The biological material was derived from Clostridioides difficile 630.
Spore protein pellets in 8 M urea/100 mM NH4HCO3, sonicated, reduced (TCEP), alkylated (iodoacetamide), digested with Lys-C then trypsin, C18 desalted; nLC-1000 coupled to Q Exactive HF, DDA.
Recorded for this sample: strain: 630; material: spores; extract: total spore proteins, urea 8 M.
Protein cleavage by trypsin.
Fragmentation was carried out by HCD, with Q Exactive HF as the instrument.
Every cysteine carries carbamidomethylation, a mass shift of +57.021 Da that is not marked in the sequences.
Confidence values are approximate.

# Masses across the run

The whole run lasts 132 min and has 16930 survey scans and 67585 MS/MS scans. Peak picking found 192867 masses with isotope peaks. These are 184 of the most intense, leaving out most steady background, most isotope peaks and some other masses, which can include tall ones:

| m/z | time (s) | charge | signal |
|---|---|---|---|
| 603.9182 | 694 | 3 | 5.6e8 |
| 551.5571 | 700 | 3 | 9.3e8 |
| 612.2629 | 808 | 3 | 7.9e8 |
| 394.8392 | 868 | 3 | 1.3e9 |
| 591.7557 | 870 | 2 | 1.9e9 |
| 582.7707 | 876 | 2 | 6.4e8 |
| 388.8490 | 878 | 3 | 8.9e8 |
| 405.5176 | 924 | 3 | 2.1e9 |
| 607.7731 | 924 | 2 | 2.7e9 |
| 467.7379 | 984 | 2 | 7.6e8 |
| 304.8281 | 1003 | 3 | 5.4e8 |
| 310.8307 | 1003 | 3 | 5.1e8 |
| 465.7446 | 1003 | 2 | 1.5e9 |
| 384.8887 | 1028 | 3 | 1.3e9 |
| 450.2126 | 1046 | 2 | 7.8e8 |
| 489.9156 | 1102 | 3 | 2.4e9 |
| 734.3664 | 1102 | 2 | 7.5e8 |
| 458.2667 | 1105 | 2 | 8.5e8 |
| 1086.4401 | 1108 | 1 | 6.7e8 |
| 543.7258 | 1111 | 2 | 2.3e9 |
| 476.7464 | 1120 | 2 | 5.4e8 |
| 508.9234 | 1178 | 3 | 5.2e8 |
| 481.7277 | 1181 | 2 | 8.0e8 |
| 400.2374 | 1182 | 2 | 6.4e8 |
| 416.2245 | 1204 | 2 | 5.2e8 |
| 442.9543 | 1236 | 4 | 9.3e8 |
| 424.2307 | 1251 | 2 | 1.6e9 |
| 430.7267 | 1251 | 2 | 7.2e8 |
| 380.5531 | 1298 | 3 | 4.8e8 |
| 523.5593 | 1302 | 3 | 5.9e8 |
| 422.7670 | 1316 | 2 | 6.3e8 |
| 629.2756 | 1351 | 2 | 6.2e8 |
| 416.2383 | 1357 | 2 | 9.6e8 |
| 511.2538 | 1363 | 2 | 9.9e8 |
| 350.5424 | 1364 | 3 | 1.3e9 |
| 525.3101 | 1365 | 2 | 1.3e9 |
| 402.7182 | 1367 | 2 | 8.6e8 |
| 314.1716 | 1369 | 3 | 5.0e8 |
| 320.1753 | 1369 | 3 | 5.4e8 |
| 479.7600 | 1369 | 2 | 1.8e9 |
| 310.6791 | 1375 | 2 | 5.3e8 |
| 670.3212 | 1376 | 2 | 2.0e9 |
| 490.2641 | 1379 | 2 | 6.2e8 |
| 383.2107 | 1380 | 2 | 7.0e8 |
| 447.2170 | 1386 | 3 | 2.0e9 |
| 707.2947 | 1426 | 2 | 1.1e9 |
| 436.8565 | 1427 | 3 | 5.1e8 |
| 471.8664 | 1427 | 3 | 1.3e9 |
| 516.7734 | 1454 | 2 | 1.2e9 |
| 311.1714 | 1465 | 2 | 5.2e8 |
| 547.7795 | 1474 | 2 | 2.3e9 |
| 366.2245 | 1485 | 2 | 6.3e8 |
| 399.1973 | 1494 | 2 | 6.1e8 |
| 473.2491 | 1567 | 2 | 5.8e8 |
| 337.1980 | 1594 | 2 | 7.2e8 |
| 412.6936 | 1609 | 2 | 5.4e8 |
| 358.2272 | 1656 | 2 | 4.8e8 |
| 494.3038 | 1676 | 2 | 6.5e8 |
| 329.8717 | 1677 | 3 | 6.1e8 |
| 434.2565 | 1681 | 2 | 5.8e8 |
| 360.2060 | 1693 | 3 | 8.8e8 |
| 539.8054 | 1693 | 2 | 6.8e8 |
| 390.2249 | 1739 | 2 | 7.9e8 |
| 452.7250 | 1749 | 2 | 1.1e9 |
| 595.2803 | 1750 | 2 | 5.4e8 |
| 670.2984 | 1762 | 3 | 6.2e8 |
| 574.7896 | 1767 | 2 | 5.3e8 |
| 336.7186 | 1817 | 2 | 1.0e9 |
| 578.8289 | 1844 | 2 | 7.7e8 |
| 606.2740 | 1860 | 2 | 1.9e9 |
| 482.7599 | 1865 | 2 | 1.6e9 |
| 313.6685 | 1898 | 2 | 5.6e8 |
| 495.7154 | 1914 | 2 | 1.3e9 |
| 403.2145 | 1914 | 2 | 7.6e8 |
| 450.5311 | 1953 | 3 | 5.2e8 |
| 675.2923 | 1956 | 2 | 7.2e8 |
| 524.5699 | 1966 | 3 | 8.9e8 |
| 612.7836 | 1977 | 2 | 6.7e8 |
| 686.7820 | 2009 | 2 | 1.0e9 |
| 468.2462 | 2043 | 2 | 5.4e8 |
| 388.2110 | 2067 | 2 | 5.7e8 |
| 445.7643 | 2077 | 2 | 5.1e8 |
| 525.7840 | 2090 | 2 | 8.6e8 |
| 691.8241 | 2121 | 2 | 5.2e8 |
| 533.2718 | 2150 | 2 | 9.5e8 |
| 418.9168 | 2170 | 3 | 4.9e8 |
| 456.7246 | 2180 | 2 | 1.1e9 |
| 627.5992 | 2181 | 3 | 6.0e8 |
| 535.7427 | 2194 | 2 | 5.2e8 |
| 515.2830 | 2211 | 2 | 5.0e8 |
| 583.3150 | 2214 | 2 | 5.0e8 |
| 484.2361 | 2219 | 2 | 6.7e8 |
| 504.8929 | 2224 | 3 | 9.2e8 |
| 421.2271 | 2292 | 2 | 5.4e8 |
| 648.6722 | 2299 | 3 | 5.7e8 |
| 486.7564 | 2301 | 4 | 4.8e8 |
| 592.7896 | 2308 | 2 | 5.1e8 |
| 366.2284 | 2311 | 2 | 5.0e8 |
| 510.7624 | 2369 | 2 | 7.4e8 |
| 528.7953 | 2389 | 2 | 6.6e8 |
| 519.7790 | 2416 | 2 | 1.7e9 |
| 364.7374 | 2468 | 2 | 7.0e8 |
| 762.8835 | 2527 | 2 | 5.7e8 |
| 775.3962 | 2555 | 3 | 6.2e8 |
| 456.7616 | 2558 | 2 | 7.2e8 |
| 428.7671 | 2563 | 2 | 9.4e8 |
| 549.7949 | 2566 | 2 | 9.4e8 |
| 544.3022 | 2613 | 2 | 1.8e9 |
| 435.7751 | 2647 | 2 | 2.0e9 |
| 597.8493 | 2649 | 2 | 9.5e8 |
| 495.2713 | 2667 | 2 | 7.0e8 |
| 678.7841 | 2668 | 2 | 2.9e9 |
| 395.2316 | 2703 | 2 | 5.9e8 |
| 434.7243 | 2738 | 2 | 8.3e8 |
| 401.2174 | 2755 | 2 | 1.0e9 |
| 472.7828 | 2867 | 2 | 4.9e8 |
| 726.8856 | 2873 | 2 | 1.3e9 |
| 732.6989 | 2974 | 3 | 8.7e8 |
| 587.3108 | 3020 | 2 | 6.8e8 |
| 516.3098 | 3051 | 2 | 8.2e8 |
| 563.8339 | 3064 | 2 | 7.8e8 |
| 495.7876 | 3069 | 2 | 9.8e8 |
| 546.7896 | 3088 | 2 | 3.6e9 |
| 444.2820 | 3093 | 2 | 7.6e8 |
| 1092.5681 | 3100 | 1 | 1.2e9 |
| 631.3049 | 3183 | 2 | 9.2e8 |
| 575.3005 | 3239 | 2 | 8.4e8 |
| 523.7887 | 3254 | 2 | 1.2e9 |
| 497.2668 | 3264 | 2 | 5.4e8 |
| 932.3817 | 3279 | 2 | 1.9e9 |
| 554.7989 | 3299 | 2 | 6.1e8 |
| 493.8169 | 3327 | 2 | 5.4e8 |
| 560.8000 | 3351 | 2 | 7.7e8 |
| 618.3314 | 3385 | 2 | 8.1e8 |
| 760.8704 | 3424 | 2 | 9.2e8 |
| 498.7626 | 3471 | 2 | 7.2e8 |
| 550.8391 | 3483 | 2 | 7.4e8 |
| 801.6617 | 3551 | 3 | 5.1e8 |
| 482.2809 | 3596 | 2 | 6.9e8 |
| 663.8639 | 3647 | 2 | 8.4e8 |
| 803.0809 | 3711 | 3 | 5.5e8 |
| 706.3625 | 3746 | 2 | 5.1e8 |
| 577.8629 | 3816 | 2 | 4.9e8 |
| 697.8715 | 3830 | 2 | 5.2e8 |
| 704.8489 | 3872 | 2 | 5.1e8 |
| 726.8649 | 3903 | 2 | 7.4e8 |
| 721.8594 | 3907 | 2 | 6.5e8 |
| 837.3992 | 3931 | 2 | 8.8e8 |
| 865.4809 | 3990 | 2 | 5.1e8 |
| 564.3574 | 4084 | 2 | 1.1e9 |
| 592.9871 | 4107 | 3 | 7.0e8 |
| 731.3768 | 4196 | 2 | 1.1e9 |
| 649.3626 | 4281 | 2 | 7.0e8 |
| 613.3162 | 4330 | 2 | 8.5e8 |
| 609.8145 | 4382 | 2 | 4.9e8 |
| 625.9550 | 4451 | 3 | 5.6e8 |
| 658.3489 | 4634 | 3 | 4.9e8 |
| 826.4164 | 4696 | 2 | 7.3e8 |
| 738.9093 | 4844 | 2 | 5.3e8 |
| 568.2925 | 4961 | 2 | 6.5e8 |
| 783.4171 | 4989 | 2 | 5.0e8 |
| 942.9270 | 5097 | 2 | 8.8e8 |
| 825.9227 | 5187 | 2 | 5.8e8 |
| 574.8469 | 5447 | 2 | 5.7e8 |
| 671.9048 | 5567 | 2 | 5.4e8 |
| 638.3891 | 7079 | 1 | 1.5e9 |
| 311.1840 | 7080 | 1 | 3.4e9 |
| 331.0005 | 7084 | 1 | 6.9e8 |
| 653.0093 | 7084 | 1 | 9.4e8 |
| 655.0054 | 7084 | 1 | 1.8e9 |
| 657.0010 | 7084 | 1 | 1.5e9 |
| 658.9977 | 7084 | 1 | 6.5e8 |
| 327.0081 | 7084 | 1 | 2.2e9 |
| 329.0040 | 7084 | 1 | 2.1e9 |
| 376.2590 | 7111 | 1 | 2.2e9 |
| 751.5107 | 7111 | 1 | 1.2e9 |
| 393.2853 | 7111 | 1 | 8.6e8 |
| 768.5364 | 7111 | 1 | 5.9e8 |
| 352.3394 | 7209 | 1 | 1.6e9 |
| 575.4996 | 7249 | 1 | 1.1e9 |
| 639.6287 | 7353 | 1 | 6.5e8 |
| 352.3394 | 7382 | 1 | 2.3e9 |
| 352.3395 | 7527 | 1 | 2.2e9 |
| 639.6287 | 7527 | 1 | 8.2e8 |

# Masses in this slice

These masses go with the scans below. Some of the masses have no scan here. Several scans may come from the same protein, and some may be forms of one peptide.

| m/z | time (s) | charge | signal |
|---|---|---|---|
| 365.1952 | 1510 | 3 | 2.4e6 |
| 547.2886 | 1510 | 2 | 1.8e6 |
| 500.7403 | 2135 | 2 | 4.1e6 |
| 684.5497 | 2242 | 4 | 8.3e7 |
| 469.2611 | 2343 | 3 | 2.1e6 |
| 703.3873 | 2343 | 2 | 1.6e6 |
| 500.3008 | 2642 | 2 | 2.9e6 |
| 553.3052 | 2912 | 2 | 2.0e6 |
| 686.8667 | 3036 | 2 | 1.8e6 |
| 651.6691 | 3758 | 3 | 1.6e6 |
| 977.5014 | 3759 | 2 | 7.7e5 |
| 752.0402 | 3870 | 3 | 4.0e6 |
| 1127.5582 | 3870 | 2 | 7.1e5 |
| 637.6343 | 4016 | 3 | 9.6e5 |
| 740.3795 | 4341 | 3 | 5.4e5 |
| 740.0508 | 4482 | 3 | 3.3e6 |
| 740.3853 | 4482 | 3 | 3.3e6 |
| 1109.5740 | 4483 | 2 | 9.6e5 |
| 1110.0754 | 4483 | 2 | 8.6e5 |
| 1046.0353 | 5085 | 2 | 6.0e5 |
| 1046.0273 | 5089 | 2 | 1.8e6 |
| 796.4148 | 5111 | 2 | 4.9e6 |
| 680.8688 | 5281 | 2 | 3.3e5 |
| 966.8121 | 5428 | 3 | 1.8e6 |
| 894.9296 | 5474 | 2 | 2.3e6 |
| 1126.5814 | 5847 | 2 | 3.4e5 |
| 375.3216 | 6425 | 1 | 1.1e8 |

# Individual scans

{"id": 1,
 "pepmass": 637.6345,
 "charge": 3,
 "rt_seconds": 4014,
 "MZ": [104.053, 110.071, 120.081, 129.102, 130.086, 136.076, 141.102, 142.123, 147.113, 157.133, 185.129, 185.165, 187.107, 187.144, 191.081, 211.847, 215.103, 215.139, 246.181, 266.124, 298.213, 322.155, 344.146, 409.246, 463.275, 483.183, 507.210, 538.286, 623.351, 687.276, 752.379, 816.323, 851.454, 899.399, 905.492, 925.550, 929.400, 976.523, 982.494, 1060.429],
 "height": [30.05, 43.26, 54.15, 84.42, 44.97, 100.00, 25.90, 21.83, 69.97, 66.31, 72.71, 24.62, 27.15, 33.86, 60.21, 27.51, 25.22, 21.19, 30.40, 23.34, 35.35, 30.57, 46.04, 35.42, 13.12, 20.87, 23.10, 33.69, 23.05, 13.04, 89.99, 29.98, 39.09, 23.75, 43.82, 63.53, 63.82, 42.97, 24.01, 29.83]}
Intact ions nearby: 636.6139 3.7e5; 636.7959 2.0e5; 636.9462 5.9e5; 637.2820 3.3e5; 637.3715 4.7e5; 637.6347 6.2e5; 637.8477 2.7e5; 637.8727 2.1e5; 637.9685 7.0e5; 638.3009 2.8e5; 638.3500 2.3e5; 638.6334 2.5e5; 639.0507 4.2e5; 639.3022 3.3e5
Call: ITDEHGFEMVDVEYVK
Estimated confidence: confident, 99%
Peak assignments:
Y immonium 136.076
y6 752.379
y1-H2O 129.102
y1 147.113
b8 929.400
F immonium 120.081
int. DVE 344.146
y1-NH3 130.086
H immonium 110.071
y7 851.454
y3 409.246
a2 187.144
y4 538.286
y2 246.181
M immonium 104.053
b9 1060.429
int. VD-CO 187.107
int. VD 215.103
y8 982.494
y15^2 899.399
int. DVEY 507.210
b2 215.139
int. TDEH 483.183

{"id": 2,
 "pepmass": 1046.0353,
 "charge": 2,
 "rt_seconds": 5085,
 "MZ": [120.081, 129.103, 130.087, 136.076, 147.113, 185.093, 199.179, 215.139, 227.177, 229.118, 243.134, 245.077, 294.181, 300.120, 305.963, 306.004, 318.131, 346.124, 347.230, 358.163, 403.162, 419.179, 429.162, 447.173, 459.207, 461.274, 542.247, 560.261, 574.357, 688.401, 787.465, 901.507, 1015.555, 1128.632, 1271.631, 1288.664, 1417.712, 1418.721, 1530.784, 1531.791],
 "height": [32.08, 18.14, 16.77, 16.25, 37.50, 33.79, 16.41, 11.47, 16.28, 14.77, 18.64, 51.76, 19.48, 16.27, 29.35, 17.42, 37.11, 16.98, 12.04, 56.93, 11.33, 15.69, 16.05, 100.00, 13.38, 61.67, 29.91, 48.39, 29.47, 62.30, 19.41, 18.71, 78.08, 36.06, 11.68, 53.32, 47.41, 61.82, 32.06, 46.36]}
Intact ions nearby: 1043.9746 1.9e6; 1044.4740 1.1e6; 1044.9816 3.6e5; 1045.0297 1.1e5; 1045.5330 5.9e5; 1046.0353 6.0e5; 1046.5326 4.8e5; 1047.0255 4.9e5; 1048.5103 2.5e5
Call: TTDEILECINNVNINSIK as its M+1 isotope
Estimated confidence: probable, 90%
Peak assignments:
b4 447.173
y9 1015.555
y6 688.401
y12 isotope 1418.721
y4 461.274
int. DEI 358.163
y11 1288.664
int. DE 245.077
b5 560.261
y12 1417.712
y13 isotope 1531.791
y1 147.113
b3 318.131
y10 1128.632
b2-H2O 185.093
y13 1530.784
b5-H2O 542.247
y5 574.357
y7 787.465
y8 901.507
int. EI 243.134
y1-H2O 129.103
int. TDE 346.124
y1-NH3 130.087
int. IL-CO 199.179
int. IL 227.177
b3-H2O 300.120
b4-H2O 429.162
a4 419.179
int. TDEI 459.207
y3 347.230
y11-NH3 1271.631
int. EI-CO 215.139
int. LEC 403.162

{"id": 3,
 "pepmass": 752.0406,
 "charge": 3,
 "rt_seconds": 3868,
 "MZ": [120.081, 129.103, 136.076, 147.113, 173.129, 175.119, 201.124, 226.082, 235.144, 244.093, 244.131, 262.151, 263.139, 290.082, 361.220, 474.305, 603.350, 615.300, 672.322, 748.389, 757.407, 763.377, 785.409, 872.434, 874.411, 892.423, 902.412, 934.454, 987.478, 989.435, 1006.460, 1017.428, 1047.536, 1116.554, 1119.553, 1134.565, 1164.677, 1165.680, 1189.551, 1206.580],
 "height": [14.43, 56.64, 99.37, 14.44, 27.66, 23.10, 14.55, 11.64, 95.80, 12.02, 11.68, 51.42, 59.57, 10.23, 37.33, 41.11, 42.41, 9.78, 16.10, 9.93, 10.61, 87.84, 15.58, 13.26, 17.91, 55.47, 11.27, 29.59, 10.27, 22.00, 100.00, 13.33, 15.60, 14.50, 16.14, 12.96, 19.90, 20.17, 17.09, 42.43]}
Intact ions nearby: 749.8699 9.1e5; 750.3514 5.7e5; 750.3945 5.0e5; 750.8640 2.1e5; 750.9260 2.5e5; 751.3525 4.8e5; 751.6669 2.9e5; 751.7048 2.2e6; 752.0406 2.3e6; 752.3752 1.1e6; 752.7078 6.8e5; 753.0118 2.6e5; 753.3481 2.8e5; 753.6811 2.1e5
Call: VYIDKEEGISLNECELVSR as its M+1 isotope
Estimated confidence: confident, 99%
Peak assignments:
y8 1006.460
Y immonium 136.076
a2 235.144
y6 763.377
b2 263.139
y7 892.423
y2 262.151
y10 1206.580
y5 603.350
y4 474.305
y3 361.220
b8 934.454
int. IS-CO 173.129
y1 175.119
y8-NH3 989.435
y7-H2O 874.411
y10-NH3 1189.551
y9 1119.553
b9 1047.536
int. IS 201.124
b10-H2O 1116.554
b10 1134.565
int. NE 244.093
int. DK 244.131
int. NE-H2O 226.082
b17-H2O^2 987.478
int. EC 290.082
b6 748.389

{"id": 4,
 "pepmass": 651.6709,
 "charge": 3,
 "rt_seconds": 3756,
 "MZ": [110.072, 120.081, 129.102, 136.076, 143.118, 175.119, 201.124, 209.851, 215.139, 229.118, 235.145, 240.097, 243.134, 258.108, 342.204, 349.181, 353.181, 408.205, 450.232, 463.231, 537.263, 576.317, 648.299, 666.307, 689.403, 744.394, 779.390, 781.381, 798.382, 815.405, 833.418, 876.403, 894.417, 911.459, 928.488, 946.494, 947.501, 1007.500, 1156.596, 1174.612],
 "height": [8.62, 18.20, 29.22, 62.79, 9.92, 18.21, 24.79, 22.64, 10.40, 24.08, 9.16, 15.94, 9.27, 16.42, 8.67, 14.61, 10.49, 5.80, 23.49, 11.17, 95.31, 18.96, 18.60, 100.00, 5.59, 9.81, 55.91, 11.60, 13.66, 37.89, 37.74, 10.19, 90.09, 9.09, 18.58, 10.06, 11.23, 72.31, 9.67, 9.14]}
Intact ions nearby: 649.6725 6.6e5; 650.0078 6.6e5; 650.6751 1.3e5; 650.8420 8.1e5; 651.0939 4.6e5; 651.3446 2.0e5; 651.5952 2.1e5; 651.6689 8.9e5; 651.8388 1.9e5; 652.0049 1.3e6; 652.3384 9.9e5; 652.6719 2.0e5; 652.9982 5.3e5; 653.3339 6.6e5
Call: EQLKGNYILDLESTSSR
Estimated confidence: confident, 99%
Peak assignments:
y6 666.307
y5 537.263
y8 894.417
y9 1007.500
Y immonium 136.076
y7 779.390
b7-H2O 815.405
b7 833.418
int. LD-CO 201.124
int. LD 229.118
y4 450.232
y6-H2O 648.299
b8-H2O 928.488
y1 175.119
b2 258.108
b2-H2O 240.097
y3 349.181
b8 isotope 947.501
int. KGNY 463.231
b3-H2O 353.181
int. LE-CO 215.139
y8-H2O 876.403
b8 946.494
b10-H2O 1156.596
int. LE 243.134
b10 1174.612
int. ILD 342.204
b7-H2O^2 408.205

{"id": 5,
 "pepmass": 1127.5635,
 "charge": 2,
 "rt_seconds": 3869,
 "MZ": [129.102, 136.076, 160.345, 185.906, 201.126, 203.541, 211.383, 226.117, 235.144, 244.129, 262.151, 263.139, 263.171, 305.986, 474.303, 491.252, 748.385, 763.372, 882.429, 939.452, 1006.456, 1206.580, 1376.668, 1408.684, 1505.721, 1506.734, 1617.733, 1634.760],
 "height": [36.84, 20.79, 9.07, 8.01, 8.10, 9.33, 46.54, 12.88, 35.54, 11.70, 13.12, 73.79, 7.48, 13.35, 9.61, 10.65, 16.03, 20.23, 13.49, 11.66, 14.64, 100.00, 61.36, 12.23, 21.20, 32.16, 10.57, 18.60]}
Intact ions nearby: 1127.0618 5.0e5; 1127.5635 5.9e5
Call: VYIDKEEGISLNECELVSR as its M+1 isotope
Estimated confidence: confident, 99%
Peak assignments:
y10 1206.580
b2 263.139
y12 1376.668
a2 235.144
y13 isotope 1506.734
y13 1505.721
Y immonium 136.076
y6 763.372
y14 1634.760
b6 748.385
y8 1006.456
y2 262.151
int. DK 244.129
y16^2 939.452
b4 491.252
y14-NH3 1617.733
y4 474.303

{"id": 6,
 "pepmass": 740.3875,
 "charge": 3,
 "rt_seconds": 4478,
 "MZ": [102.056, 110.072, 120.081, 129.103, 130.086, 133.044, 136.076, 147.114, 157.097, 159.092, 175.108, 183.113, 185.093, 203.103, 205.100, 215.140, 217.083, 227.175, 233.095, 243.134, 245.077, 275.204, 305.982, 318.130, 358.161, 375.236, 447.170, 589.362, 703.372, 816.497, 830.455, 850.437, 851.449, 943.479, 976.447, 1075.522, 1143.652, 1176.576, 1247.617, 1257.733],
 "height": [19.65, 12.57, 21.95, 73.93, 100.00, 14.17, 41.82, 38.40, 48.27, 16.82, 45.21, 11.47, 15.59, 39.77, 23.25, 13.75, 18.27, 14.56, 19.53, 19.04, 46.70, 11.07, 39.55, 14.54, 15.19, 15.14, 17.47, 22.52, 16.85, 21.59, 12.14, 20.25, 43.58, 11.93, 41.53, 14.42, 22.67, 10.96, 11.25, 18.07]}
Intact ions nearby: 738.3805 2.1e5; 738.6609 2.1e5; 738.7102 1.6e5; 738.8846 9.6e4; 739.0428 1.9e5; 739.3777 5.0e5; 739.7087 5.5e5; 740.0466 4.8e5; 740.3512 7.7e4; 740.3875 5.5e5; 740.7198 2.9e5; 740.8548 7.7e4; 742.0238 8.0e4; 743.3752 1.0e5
Call: TTDEILECINNVNINSIKK as its M+1 isotope
Estimated confidence: probable, 90%
Peak assignments:
y1-NH3 130.086
y1-H2O 129.103
a2 175.108
b2 203.103
y1 147.114
y10 1143.652
y5 589.362
y7 816.497
E immonium 102.056
b4 447.170
b2-H2O 185.093
int. DEI 358.161
b3 318.130
C(cam) immonium 133.044
y2 275.204

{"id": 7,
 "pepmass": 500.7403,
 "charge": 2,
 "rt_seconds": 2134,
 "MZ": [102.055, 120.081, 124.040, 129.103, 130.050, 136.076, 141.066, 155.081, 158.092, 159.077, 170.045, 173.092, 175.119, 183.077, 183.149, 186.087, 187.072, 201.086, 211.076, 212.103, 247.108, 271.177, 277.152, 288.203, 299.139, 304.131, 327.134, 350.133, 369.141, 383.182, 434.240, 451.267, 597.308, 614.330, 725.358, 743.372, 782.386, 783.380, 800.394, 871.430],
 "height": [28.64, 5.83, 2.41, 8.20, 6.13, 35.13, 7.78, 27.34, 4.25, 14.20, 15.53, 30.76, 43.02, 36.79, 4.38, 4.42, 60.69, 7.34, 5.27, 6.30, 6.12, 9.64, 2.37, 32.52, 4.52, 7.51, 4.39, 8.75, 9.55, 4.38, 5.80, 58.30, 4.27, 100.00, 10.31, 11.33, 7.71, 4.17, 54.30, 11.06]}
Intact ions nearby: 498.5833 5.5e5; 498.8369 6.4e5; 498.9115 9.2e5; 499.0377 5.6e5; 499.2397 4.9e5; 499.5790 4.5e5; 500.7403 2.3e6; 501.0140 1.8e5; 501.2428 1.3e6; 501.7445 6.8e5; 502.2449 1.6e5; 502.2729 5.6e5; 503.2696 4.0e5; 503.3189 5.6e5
Call: EAGEYYLR
Estimated confidence: confident, 99%
Peak assignments:
y4 614.330
int. GE 187.072
y3 451.267
y6 800.394
y1 175.119
b2-H2O 183.077
Y immonium 136.076
y2 288.203
a2 173.092
a1 102.055
int. GE-CO 159.077
y5 743.372
y7 871.430
y5-H2O 725.358
y2-NH3 271.177
b4-H2O 369.141
int. GEY 350.133
y6-H2O 782.386
b2 201.086
y3-NH3 434.240
int. YY-CO 299.139
int. YY 327.134
y4-NH3 597.308
y1-NH3 158.092
int. YL 277.152

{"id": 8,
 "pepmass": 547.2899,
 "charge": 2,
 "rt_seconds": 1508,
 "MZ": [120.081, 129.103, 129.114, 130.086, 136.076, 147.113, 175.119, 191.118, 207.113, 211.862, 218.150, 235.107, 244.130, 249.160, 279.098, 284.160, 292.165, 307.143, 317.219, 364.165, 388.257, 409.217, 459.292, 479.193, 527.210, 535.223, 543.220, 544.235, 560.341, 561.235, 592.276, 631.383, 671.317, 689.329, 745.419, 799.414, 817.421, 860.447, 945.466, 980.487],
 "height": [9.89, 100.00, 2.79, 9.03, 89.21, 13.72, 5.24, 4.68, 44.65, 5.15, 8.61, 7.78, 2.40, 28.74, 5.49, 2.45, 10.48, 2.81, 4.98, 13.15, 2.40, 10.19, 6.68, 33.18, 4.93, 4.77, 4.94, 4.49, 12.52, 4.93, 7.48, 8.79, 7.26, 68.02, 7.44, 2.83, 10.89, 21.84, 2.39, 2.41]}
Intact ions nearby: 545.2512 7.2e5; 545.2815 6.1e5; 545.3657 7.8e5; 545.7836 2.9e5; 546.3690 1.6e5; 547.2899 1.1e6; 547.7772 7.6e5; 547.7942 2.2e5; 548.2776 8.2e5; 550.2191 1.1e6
Call: LYKPLN[Deamidated]GCK
Estimated confidence: confident, 99%
Peak assignments:
y1-H2O 129.103
Y immonium 136.076
y6 689.329
y4 479.193
a2 249.160
y1 147.113
y3 364.165
y7 817.421
int. YK 292.165
y7^2 409.217
y1-NH3 130.086
y5 592.276
int. PLN[Deamidated]GC 543.220
y2 307.143
y8 980.487

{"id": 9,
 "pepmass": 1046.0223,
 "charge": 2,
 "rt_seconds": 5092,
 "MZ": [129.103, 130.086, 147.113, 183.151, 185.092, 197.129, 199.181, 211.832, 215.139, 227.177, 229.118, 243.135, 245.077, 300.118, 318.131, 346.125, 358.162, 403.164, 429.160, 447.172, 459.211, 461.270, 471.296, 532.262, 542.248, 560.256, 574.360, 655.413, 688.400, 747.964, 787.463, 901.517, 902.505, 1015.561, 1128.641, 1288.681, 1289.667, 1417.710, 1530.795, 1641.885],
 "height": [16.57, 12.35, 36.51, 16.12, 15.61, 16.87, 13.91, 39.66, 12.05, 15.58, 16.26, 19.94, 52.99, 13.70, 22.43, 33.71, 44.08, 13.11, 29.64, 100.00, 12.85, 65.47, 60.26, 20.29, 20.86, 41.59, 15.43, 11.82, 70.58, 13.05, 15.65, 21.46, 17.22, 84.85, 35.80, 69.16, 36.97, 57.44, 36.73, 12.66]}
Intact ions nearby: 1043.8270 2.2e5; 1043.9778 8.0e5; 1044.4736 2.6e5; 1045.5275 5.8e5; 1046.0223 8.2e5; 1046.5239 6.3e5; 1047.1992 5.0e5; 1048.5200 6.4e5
Call: TTDEILECINNVNINSIK as its M+1 isotope
Estimated confidence: confident, 99%
Peak assignments:
b4 447.172
y9 1015.561
y6 688.400
y11 1288.681
y4 461.270
y12 1417.710
int. DE 245.077
int. DEI 358.162
b5 560.256
y13 1530.795
y1 147.113
y10 1128.641
int. TDE 346.125
b4-H2O 429.160
b3 318.131
y8 901.517
b5-H2O 542.248
a5 532.262
int. EI 243.135
y1-H2O 129.103
y7 787.463
b2-H2O 185.092
int. IL 227.177
y5 574.360
int. IL-CO 199.181
b3-H2O 300.118
int. LEC 403.164
int. TDEI 459.211
y1-NH3 130.086
int. EI-CO 215.139

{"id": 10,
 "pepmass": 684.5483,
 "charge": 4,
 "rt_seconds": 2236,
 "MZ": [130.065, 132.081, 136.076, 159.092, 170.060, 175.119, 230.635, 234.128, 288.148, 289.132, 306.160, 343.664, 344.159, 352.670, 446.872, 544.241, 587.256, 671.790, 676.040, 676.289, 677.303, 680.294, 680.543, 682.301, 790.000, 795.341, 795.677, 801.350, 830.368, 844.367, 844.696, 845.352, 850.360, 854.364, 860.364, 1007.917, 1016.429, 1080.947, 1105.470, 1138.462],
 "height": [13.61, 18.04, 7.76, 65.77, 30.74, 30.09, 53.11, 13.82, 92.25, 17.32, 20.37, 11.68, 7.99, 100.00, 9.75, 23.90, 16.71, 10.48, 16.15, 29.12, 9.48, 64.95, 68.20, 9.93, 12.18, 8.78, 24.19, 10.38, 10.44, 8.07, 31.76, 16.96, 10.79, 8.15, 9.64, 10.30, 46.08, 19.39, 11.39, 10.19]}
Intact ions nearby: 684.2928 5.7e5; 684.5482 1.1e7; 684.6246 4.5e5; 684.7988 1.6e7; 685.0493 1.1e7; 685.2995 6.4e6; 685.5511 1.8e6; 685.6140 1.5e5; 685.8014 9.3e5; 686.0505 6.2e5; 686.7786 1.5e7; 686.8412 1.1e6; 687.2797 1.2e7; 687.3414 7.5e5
Call: not identified

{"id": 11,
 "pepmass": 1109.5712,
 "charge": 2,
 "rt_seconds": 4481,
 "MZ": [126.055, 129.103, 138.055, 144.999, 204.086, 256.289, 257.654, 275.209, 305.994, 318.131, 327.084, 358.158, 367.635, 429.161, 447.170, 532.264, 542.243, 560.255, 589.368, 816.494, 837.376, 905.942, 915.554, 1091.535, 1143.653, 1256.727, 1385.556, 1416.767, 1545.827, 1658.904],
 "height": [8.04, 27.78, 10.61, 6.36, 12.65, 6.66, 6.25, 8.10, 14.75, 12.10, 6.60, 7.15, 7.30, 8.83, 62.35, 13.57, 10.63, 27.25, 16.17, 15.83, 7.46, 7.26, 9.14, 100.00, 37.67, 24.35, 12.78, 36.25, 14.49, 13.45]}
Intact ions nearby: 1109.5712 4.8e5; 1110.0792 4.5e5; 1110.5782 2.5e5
Call: TTDEILECINNVNINSIKK
Estimated confidence: confident, 99%
Peak assignments:
b4 447.170
y10 1143.653
y12 1416.767
y1-H2O 129.103
b5 560.255
y11 1256.727
y5 589.368
y7 816.494
y13 1545.827
a5 532.264
y14 1658.904
b3 318.131
b5-H2O 542.243
y8 915.554
b4-H2O 429.161
y2 275.209

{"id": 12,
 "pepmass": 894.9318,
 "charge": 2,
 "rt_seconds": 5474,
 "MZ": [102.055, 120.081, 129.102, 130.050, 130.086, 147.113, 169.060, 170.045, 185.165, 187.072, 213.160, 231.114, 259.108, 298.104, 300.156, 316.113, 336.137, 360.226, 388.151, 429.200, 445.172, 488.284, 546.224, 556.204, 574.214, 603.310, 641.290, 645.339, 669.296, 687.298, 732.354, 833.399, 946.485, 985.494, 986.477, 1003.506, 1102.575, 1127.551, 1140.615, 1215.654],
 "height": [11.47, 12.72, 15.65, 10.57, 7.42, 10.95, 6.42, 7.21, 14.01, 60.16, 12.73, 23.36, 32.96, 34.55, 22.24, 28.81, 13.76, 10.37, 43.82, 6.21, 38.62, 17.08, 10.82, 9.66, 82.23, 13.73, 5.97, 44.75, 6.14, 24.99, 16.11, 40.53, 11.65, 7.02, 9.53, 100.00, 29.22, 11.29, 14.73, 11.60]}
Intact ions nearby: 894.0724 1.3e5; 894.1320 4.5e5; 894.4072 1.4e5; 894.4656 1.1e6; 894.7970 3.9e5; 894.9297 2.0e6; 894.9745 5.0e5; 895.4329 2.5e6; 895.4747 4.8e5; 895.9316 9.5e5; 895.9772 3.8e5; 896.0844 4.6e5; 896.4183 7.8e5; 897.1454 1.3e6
Call: [Gln->pyro-Glu]-QFEGELVGLTEDNNIK
Estimated confidence: confident, 99%
Peak assignments:
y9 1003.506
b5 574.214
int. EG 187.072
b3 388.151
y7 833.399
b4 445.172
int. EGE-H2O 298.104
b2 259.108
y10 1102.575
int. EGE 316.113
b6 687.298
a2 231.114
int. GEL 300.156
y4 488.284
y6 732.354
y1-H2O 129.102
int. LV-CO 185.165
y5 603.310
int. LV 213.160
F immonium 120.081
y8 946.485
y11 1215.654
E immonium 102.055
y1 147.113
a5 546.224
b5-H2O 556.204
y9-NH3 986.477
y1-NH3 130.086
y9-H2O 985.494
int. EG-H2O 169.060
int. EGEL 429.200

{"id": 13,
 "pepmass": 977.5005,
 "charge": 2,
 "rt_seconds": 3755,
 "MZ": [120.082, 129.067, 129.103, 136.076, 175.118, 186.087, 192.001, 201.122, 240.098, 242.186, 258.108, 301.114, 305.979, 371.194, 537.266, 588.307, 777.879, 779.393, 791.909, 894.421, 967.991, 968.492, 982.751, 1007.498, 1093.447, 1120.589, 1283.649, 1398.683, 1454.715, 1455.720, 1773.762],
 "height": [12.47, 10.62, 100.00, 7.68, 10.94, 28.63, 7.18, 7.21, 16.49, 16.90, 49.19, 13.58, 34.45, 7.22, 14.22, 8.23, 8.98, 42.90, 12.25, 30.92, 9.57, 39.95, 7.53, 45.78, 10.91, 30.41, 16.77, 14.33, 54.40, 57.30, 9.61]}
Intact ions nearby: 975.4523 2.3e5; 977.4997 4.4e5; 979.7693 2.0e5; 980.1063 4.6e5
Call: EQLKGNYILDLESTSSR as its M+1 isotope
Estimated confidence: confident, 99%
Peak assignments:
y13 isotope 1455.720
y13 1454.715
b2 258.108
y9 1007.498
y7 779.393
precursor-NH3^2 968.492
y8 894.421
y10 1120.589
int. LK 242.186
y11 1283.649
b2-H2O 240.098
y5 537.266
y14^2 791.909
y1 175.118
precursor-H2O^2 967.991
Y immonium 136.076
b3 371.194

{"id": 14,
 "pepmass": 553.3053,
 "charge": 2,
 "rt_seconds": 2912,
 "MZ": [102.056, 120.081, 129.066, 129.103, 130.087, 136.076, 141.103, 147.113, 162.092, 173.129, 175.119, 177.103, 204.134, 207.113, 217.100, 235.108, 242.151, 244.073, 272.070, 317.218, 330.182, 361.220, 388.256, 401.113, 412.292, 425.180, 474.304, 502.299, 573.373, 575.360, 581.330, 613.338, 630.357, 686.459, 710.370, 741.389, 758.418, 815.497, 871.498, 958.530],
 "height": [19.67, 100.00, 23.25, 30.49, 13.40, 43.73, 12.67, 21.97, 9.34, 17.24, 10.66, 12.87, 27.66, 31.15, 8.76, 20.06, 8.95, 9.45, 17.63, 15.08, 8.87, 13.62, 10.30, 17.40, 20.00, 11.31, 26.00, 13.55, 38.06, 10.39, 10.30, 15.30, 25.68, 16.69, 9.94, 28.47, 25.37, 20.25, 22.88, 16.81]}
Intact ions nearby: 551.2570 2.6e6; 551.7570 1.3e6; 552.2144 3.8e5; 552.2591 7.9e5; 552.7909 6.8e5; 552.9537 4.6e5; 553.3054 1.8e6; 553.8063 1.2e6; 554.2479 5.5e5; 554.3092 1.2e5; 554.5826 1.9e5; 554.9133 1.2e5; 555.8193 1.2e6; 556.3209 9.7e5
Call: FSLQQNALGK
Estimated confidence: confident, 99%
Peak assignments:
F immonium 120.081
a2 207.113
y1-H2O 129.103
y7-NH3 741.389
y2 204.134
y6 630.357
y7 758.418
y8 871.498
y1 147.113
b2 235.108
y9 958.530
y3 317.218
y5 502.299
y1-NH3 130.087
y4 388.256
int. LQ 242.151
b3-H2O 330.182
b2-H2O 217.100

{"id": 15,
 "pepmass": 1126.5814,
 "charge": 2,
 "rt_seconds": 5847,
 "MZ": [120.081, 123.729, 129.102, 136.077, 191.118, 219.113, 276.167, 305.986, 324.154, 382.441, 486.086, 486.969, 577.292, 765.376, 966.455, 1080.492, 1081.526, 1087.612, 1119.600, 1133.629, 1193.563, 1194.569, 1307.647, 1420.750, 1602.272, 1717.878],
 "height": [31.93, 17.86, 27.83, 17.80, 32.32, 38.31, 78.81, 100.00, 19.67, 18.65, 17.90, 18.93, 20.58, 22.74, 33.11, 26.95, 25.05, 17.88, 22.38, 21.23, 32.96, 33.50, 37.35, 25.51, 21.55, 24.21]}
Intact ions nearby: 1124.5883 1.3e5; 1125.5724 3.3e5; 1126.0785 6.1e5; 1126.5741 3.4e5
Call: AFISDPSILILDEATSSVDTR as its M+2 isotope
Estimated confidence: probable, 90%
Peak assignments:
y2 276.167
b2 219.113
y11 isotope 1194.569
y11 1193.563
a2 191.118
F immonium 120.081
y10 1080.492
y7 765.376
y5 577.292

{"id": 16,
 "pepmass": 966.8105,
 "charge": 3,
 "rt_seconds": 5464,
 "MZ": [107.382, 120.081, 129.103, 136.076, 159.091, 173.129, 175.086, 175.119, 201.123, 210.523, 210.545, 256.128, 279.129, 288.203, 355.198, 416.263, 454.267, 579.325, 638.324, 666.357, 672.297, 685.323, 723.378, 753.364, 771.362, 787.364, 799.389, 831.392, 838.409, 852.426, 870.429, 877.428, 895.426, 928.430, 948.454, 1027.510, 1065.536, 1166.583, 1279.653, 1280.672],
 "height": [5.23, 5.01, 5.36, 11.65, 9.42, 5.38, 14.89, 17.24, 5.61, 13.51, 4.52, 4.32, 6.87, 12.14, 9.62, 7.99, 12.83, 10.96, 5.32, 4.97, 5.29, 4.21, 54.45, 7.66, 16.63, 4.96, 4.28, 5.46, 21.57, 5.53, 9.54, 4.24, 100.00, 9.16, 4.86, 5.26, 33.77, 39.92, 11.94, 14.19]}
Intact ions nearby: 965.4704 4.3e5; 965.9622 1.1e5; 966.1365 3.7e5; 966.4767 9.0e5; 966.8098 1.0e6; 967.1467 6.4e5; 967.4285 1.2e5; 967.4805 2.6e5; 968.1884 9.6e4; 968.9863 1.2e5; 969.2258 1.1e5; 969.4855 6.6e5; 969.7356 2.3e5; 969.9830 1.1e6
Call: not identified

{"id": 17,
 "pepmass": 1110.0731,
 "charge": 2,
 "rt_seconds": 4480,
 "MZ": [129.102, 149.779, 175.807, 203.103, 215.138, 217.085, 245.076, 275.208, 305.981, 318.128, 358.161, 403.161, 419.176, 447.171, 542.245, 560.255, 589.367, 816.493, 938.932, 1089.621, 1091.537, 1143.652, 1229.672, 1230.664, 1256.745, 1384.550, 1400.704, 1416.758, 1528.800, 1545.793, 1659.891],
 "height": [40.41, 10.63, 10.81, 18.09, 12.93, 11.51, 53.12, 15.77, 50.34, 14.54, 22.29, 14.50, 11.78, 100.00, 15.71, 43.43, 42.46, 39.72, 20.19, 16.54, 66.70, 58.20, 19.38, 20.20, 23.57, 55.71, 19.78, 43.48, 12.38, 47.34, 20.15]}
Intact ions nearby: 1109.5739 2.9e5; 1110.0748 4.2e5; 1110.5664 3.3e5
Call: TTDEILECINNVNINSIKK as its M+1 isotope
Estimated confidence: confident, 99%
Peak assignments:
b4 447.171
y10 1143.652
int. DE 245.076
y13 1545.793
y12 1416.758
b5 560.255
y5 589.367
y1-H2O 129.102
y7 816.493
y11 1256.745
int. DEI 358.161
b2 203.103
y2 275.208
b5-H2O 542.245
b3 318.128
int. LEC 403.161
a4 419.176

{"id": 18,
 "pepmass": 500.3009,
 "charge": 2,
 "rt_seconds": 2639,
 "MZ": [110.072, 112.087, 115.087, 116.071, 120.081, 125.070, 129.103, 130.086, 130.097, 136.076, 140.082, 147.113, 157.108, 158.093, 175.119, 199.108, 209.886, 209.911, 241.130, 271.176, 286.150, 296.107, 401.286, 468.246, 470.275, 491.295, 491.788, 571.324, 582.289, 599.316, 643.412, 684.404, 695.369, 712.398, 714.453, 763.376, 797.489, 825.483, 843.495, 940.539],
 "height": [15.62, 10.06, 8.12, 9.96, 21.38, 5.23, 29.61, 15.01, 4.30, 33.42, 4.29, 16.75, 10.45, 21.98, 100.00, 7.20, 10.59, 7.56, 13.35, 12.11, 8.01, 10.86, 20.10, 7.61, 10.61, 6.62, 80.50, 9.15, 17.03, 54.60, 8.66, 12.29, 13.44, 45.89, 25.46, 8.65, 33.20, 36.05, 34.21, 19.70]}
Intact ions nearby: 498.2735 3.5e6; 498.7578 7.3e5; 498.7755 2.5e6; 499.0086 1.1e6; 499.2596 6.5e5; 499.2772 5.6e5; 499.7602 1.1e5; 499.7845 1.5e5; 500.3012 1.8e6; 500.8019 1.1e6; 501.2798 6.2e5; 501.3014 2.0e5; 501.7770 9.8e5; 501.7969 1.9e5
Call: RALEEIIR
Estimated confidence: confident, 98%
Peak assignments:
y1 175.119
precursor-NH3^2 491.788
b5 599.316
b6 712.398
b7 825.483
y7 843.495
a7 797.489
y1-NH3 158.093
y3 401.286
b5-NH3 582.289
b6-NH3 695.369
a6 684.404
y2-NH3 271.176
b4 470.275
y1-H2O 157.108
R-NH3 immonium 112.087
a5 571.324
precursor-H2O^2 491.295

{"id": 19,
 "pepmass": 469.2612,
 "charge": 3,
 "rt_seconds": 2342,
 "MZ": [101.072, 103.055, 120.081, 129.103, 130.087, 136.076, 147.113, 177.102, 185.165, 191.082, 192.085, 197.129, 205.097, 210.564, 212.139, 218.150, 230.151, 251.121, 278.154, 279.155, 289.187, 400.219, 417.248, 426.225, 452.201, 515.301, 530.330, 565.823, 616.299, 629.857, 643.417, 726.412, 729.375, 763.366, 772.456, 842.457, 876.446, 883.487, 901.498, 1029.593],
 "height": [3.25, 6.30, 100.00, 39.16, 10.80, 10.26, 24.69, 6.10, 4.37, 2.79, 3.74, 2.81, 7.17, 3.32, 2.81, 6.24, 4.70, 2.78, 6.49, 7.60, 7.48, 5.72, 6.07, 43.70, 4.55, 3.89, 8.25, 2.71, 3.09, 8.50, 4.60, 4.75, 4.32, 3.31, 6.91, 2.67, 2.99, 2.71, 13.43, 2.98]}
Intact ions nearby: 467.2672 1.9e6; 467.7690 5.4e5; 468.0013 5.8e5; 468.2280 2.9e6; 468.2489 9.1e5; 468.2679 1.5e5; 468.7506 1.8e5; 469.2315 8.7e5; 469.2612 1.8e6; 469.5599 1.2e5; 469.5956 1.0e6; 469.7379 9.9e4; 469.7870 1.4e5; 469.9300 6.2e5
Call: FGATKEEIIQAAK
Estimated confidence: confident, 99%
Peak assignments:
F immonium 120.081
y1-H2O 129.103
y1 147.113
y8 901.498
y1-NH3 130.087
y12^2 629.857
y5 530.330
y3 289.187
b2 205.097
y7 772.456
y2 218.150
a2 177.102
y4 417.248
y4-NH3 400.219
int. TK 230.151
y6 643.417
y9^2 515.301
b7 763.366
Q immonium 101.072
b8 876.446
y9 1029.593
int. TK-H2O 212.139
y8-H2O 883.487
y10^2 565.823

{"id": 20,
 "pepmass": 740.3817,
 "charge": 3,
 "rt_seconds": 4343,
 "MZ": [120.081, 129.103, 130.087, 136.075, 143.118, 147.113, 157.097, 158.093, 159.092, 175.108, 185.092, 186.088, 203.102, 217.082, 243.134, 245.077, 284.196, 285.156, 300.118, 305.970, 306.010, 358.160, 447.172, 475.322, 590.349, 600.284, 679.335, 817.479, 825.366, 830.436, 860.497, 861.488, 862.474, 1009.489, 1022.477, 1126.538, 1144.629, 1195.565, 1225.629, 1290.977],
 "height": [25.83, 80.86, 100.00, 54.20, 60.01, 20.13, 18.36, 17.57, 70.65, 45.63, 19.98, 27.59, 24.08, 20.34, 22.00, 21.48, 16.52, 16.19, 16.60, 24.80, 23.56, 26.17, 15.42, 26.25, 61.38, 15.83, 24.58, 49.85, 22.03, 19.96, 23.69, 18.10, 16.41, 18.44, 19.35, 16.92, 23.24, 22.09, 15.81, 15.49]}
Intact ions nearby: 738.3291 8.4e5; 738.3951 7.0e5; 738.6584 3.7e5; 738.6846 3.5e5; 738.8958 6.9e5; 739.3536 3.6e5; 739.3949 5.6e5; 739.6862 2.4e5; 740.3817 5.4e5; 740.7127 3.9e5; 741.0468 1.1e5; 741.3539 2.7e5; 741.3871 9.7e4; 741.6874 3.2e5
Relative to scan 11, the neutral mass is about 1.00 Da heavier. The peaks in common include that scan's b4. Moved by the same mass: scan 11's y7 to 817.479, y10 to 1144.629.
Call: TTDEILECINNVNIN[Deamidated]SIKK
Estimated confidence: probable, 85%
Peak assignments:
y1-NH3 130.087
y1-H2O 129.103
y5 590.349
y7 817.479
a2 175.108
y4 475.322
int. DEI 358.160
b2 203.102
y10 1144.629
y1 147.113
b2-H2O 185.092
y14^2 830.436
b3-H2O 300.118
b4 447.172

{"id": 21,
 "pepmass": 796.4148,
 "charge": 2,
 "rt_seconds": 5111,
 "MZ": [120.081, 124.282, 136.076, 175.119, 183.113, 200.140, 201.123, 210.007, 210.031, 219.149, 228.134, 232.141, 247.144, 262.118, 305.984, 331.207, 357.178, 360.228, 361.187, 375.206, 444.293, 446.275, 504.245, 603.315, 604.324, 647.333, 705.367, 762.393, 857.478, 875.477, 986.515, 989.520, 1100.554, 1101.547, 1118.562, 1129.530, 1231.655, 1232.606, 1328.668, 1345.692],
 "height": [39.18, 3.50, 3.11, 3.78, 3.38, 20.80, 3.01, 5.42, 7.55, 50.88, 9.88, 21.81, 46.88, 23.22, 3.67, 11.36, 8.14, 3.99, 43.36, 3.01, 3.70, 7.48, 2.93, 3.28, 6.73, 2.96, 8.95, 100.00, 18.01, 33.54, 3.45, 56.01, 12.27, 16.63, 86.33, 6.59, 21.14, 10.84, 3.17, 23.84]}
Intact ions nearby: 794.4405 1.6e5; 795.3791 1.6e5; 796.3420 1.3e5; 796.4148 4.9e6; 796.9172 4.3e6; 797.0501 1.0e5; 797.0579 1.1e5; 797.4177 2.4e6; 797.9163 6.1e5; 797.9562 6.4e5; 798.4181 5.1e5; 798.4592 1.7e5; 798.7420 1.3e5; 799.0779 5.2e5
Call: VFNIENIGTCIVGR
Estimated confidence: confident, 99%
Peak assignments:
y7 762.393
y10 1118.562
y9 989.520
a2 219.149
b2 247.144
b3 361.187
F immonium 120.081
y8 875.477
y12 1345.692
int. FN 262.118
y2 232.141
y11 1231.655
int. NI-CO 200.140
y10-NH3 1101.547
y10-H2O 1100.554
y3 331.207
int. NI 228.134
y6 705.367
int. NIE 357.178
y5 604.324
y1 175.119
y4 444.293
b5 603.315
y12-NH3 1328.668
int. FNI 375.206
int. FNIE 504.245

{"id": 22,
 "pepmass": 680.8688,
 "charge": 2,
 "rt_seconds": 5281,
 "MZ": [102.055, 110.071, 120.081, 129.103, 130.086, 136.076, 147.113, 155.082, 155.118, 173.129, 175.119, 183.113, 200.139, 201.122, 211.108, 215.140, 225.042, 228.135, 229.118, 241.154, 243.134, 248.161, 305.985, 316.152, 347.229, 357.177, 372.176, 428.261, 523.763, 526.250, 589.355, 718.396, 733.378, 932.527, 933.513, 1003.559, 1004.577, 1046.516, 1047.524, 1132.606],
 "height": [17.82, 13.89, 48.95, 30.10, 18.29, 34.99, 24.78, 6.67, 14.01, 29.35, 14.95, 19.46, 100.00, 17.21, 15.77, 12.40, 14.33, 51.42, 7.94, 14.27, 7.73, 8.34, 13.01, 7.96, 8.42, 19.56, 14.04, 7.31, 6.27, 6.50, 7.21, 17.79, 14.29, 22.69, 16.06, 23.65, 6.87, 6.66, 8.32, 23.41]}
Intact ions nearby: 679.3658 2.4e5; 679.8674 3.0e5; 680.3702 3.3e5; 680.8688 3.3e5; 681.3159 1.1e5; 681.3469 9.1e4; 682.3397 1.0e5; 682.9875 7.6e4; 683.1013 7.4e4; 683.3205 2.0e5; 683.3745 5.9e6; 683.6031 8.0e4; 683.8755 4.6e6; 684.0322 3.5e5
Call: NLEATIEEIVTK as its M+1 isotope
Estimated confidence: probable, 90%
Peak assignments:
a2 200.139
b2 228.135
y1-H2O 129.103
int. VT-CO 173.129
y1 147.113
y9 1003.559
y10 1132.606
y8 932.527
b3 357.177
int. VT-H2O 183.113
y1-NH3 130.086
E immonium 102.055
y6 718.396
int. VT 201.122
b2-NH3 211.108
int. IEE 372.176
int. TI 215.140
y3 347.229
y2 248.161
int. LE 243.134
y5 589.355

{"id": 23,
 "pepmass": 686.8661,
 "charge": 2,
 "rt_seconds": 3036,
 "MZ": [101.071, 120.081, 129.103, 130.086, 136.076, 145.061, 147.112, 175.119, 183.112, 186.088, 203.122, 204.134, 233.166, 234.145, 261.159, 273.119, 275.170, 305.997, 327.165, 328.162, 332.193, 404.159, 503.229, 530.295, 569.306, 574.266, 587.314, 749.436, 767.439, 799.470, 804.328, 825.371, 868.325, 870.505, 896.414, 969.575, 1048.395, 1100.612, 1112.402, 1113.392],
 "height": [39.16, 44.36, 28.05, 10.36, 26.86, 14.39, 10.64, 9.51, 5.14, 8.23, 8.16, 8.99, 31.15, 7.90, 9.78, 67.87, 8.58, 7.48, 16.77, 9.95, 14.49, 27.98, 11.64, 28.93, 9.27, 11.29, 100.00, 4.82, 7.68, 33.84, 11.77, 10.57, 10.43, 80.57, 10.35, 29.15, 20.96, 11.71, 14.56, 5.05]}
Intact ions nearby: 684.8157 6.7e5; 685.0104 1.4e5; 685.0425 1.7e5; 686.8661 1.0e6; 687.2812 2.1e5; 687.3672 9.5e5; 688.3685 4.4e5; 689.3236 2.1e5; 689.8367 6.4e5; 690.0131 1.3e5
Call: SGQMVAIVGPTGAGK
Estimated confidence: confident, 99%
Peak assignments:
y7 587.314
y10 870.505
b3 273.119
Q immonium 101.071
y9 799.470
y11 969.575
y6 530.295
y1-H2O 129.103
b4 404.159
int. PTGA 327.165
y4 332.193
b2 145.061
y12 1100.612
b5 503.229
b6 574.266
y1 147.112
y1-NH3 130.086
y7-H2O 569.306
y2 204.134
y3 275.170
int. GQ 186.088

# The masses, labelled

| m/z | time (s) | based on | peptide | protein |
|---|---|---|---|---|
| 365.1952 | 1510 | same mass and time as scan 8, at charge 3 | LYKPLN[Deamidated]GCK | rimP |
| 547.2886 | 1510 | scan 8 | LYKPLN[Deamidated]GCK | rimP |
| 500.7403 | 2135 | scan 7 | EAGEYYLR | rimP |
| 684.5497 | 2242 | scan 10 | unassigned | - |
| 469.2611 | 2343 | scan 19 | FGATKEEIIQAAK | ABC-type transport system, multidrug-family ATP-binding/permease protein (Q183Q0) |
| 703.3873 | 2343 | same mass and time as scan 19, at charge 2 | FGATKEEIIQAAK | ABC-type transport system, multidrug-family ATP-binding/permease protein (Q183Q0) |
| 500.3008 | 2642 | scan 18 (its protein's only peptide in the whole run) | RALEEIIR | Uncharacterized protein (A0AAN6A669) (rests on one peptide) |
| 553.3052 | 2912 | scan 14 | FSLQQNALGK | ABC-type transport system, multidrug-family ATP-binding/permease protein (Q183Q0) |
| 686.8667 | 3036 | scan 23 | SGQMVAIVGPTGAGK | ABC-type transport system, multidrug-family ATP-binding/permease protein (Q183Q0) |
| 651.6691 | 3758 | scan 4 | EQLKGNYILDLESTSSR | Peptidase, M16 family (Q18BI7) |
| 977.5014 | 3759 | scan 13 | EQLKGNYILDLESTSSR as its M+1 isotope | Peptidase, M16 family (Q18BI7) |
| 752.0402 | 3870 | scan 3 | VYIDKEEGISLNECELVSR as its M+1 isotope | rimP |
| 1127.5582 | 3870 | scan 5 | VYIDKEEGISLNECELVSR as its M+1 isotope | rimP |
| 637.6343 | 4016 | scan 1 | ITDEHGFEMVDVEYVK | rimP |
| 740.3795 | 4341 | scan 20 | TTDEILECINNVNIN[Deamidated]SIKK | Peptidase, M16 family (Q18BI7) |
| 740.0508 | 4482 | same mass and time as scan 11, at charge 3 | TTDEILECINNVNINSIKK | Peptidase, M16 family (Q18BI7) |
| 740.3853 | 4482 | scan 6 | TTDEILECINNVNINSIKK as its M+1 isotope | Peptidase, M16 family (Q18BI7) |
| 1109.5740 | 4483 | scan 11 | TTDEILECINNVNINSIKK | Peptidase, M16 family (Q18BI7) |
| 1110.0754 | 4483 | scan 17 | TTDEILECINNVNINSIKK as its M+1 isotope | Peptidase, M16 family (Q18BI7) |
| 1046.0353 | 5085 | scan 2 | TTDEILECINNVNINSIK as its M+1 isotope | Peptidase, M16 family (Q18BI7) |
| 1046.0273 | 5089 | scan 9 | TTDEILECINNVNINSIK as its M+1 isotope | Peptidase, M16 family (Q18BI7) |
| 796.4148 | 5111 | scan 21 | VFNIENIGTCIVGR | Peptidase, M16 family (Q18BI7) |
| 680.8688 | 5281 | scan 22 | NLEATIEEIVTK as its M+1 isotope | rimP |
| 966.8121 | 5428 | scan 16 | unassigned | - |
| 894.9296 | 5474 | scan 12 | [Gln->pyro-Glu]-QFEGELVGLTEDNNIK | rimP |
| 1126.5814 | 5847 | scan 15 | AFISDPSILILDEATSSVDTR as its M+2 isotope | ABC-type transport system, multidrug-family ATP-binding/permease protein (Q183Q0) |
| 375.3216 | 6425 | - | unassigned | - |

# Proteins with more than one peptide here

- Scans 1, 3, 5, 7, 8, 12 and 22: 6 peptides of Ribosome maturation factor RimP (rimP, Q18BH3). These scans cover residues 4-58 and 105-129 of its 153 residues.
- Scans 2, 4, 6, 9, 11, 13, 17, 20 and 21: 4 peptides of Peptidase, M16 family (CD630_13200, Q18BI7). These scans cover residues 338-354, 370-388 and 393-406 of its 415 residues.
- Scans 14, 15, 19 and 23: 4 peptides of ABC-type transport system, multidrug-family ATP-binding/permease protein (CD630_28170, Q183Q0). These scans cover residues 203-212, 379-393, 453-465 and 504-524 of its 596 residues.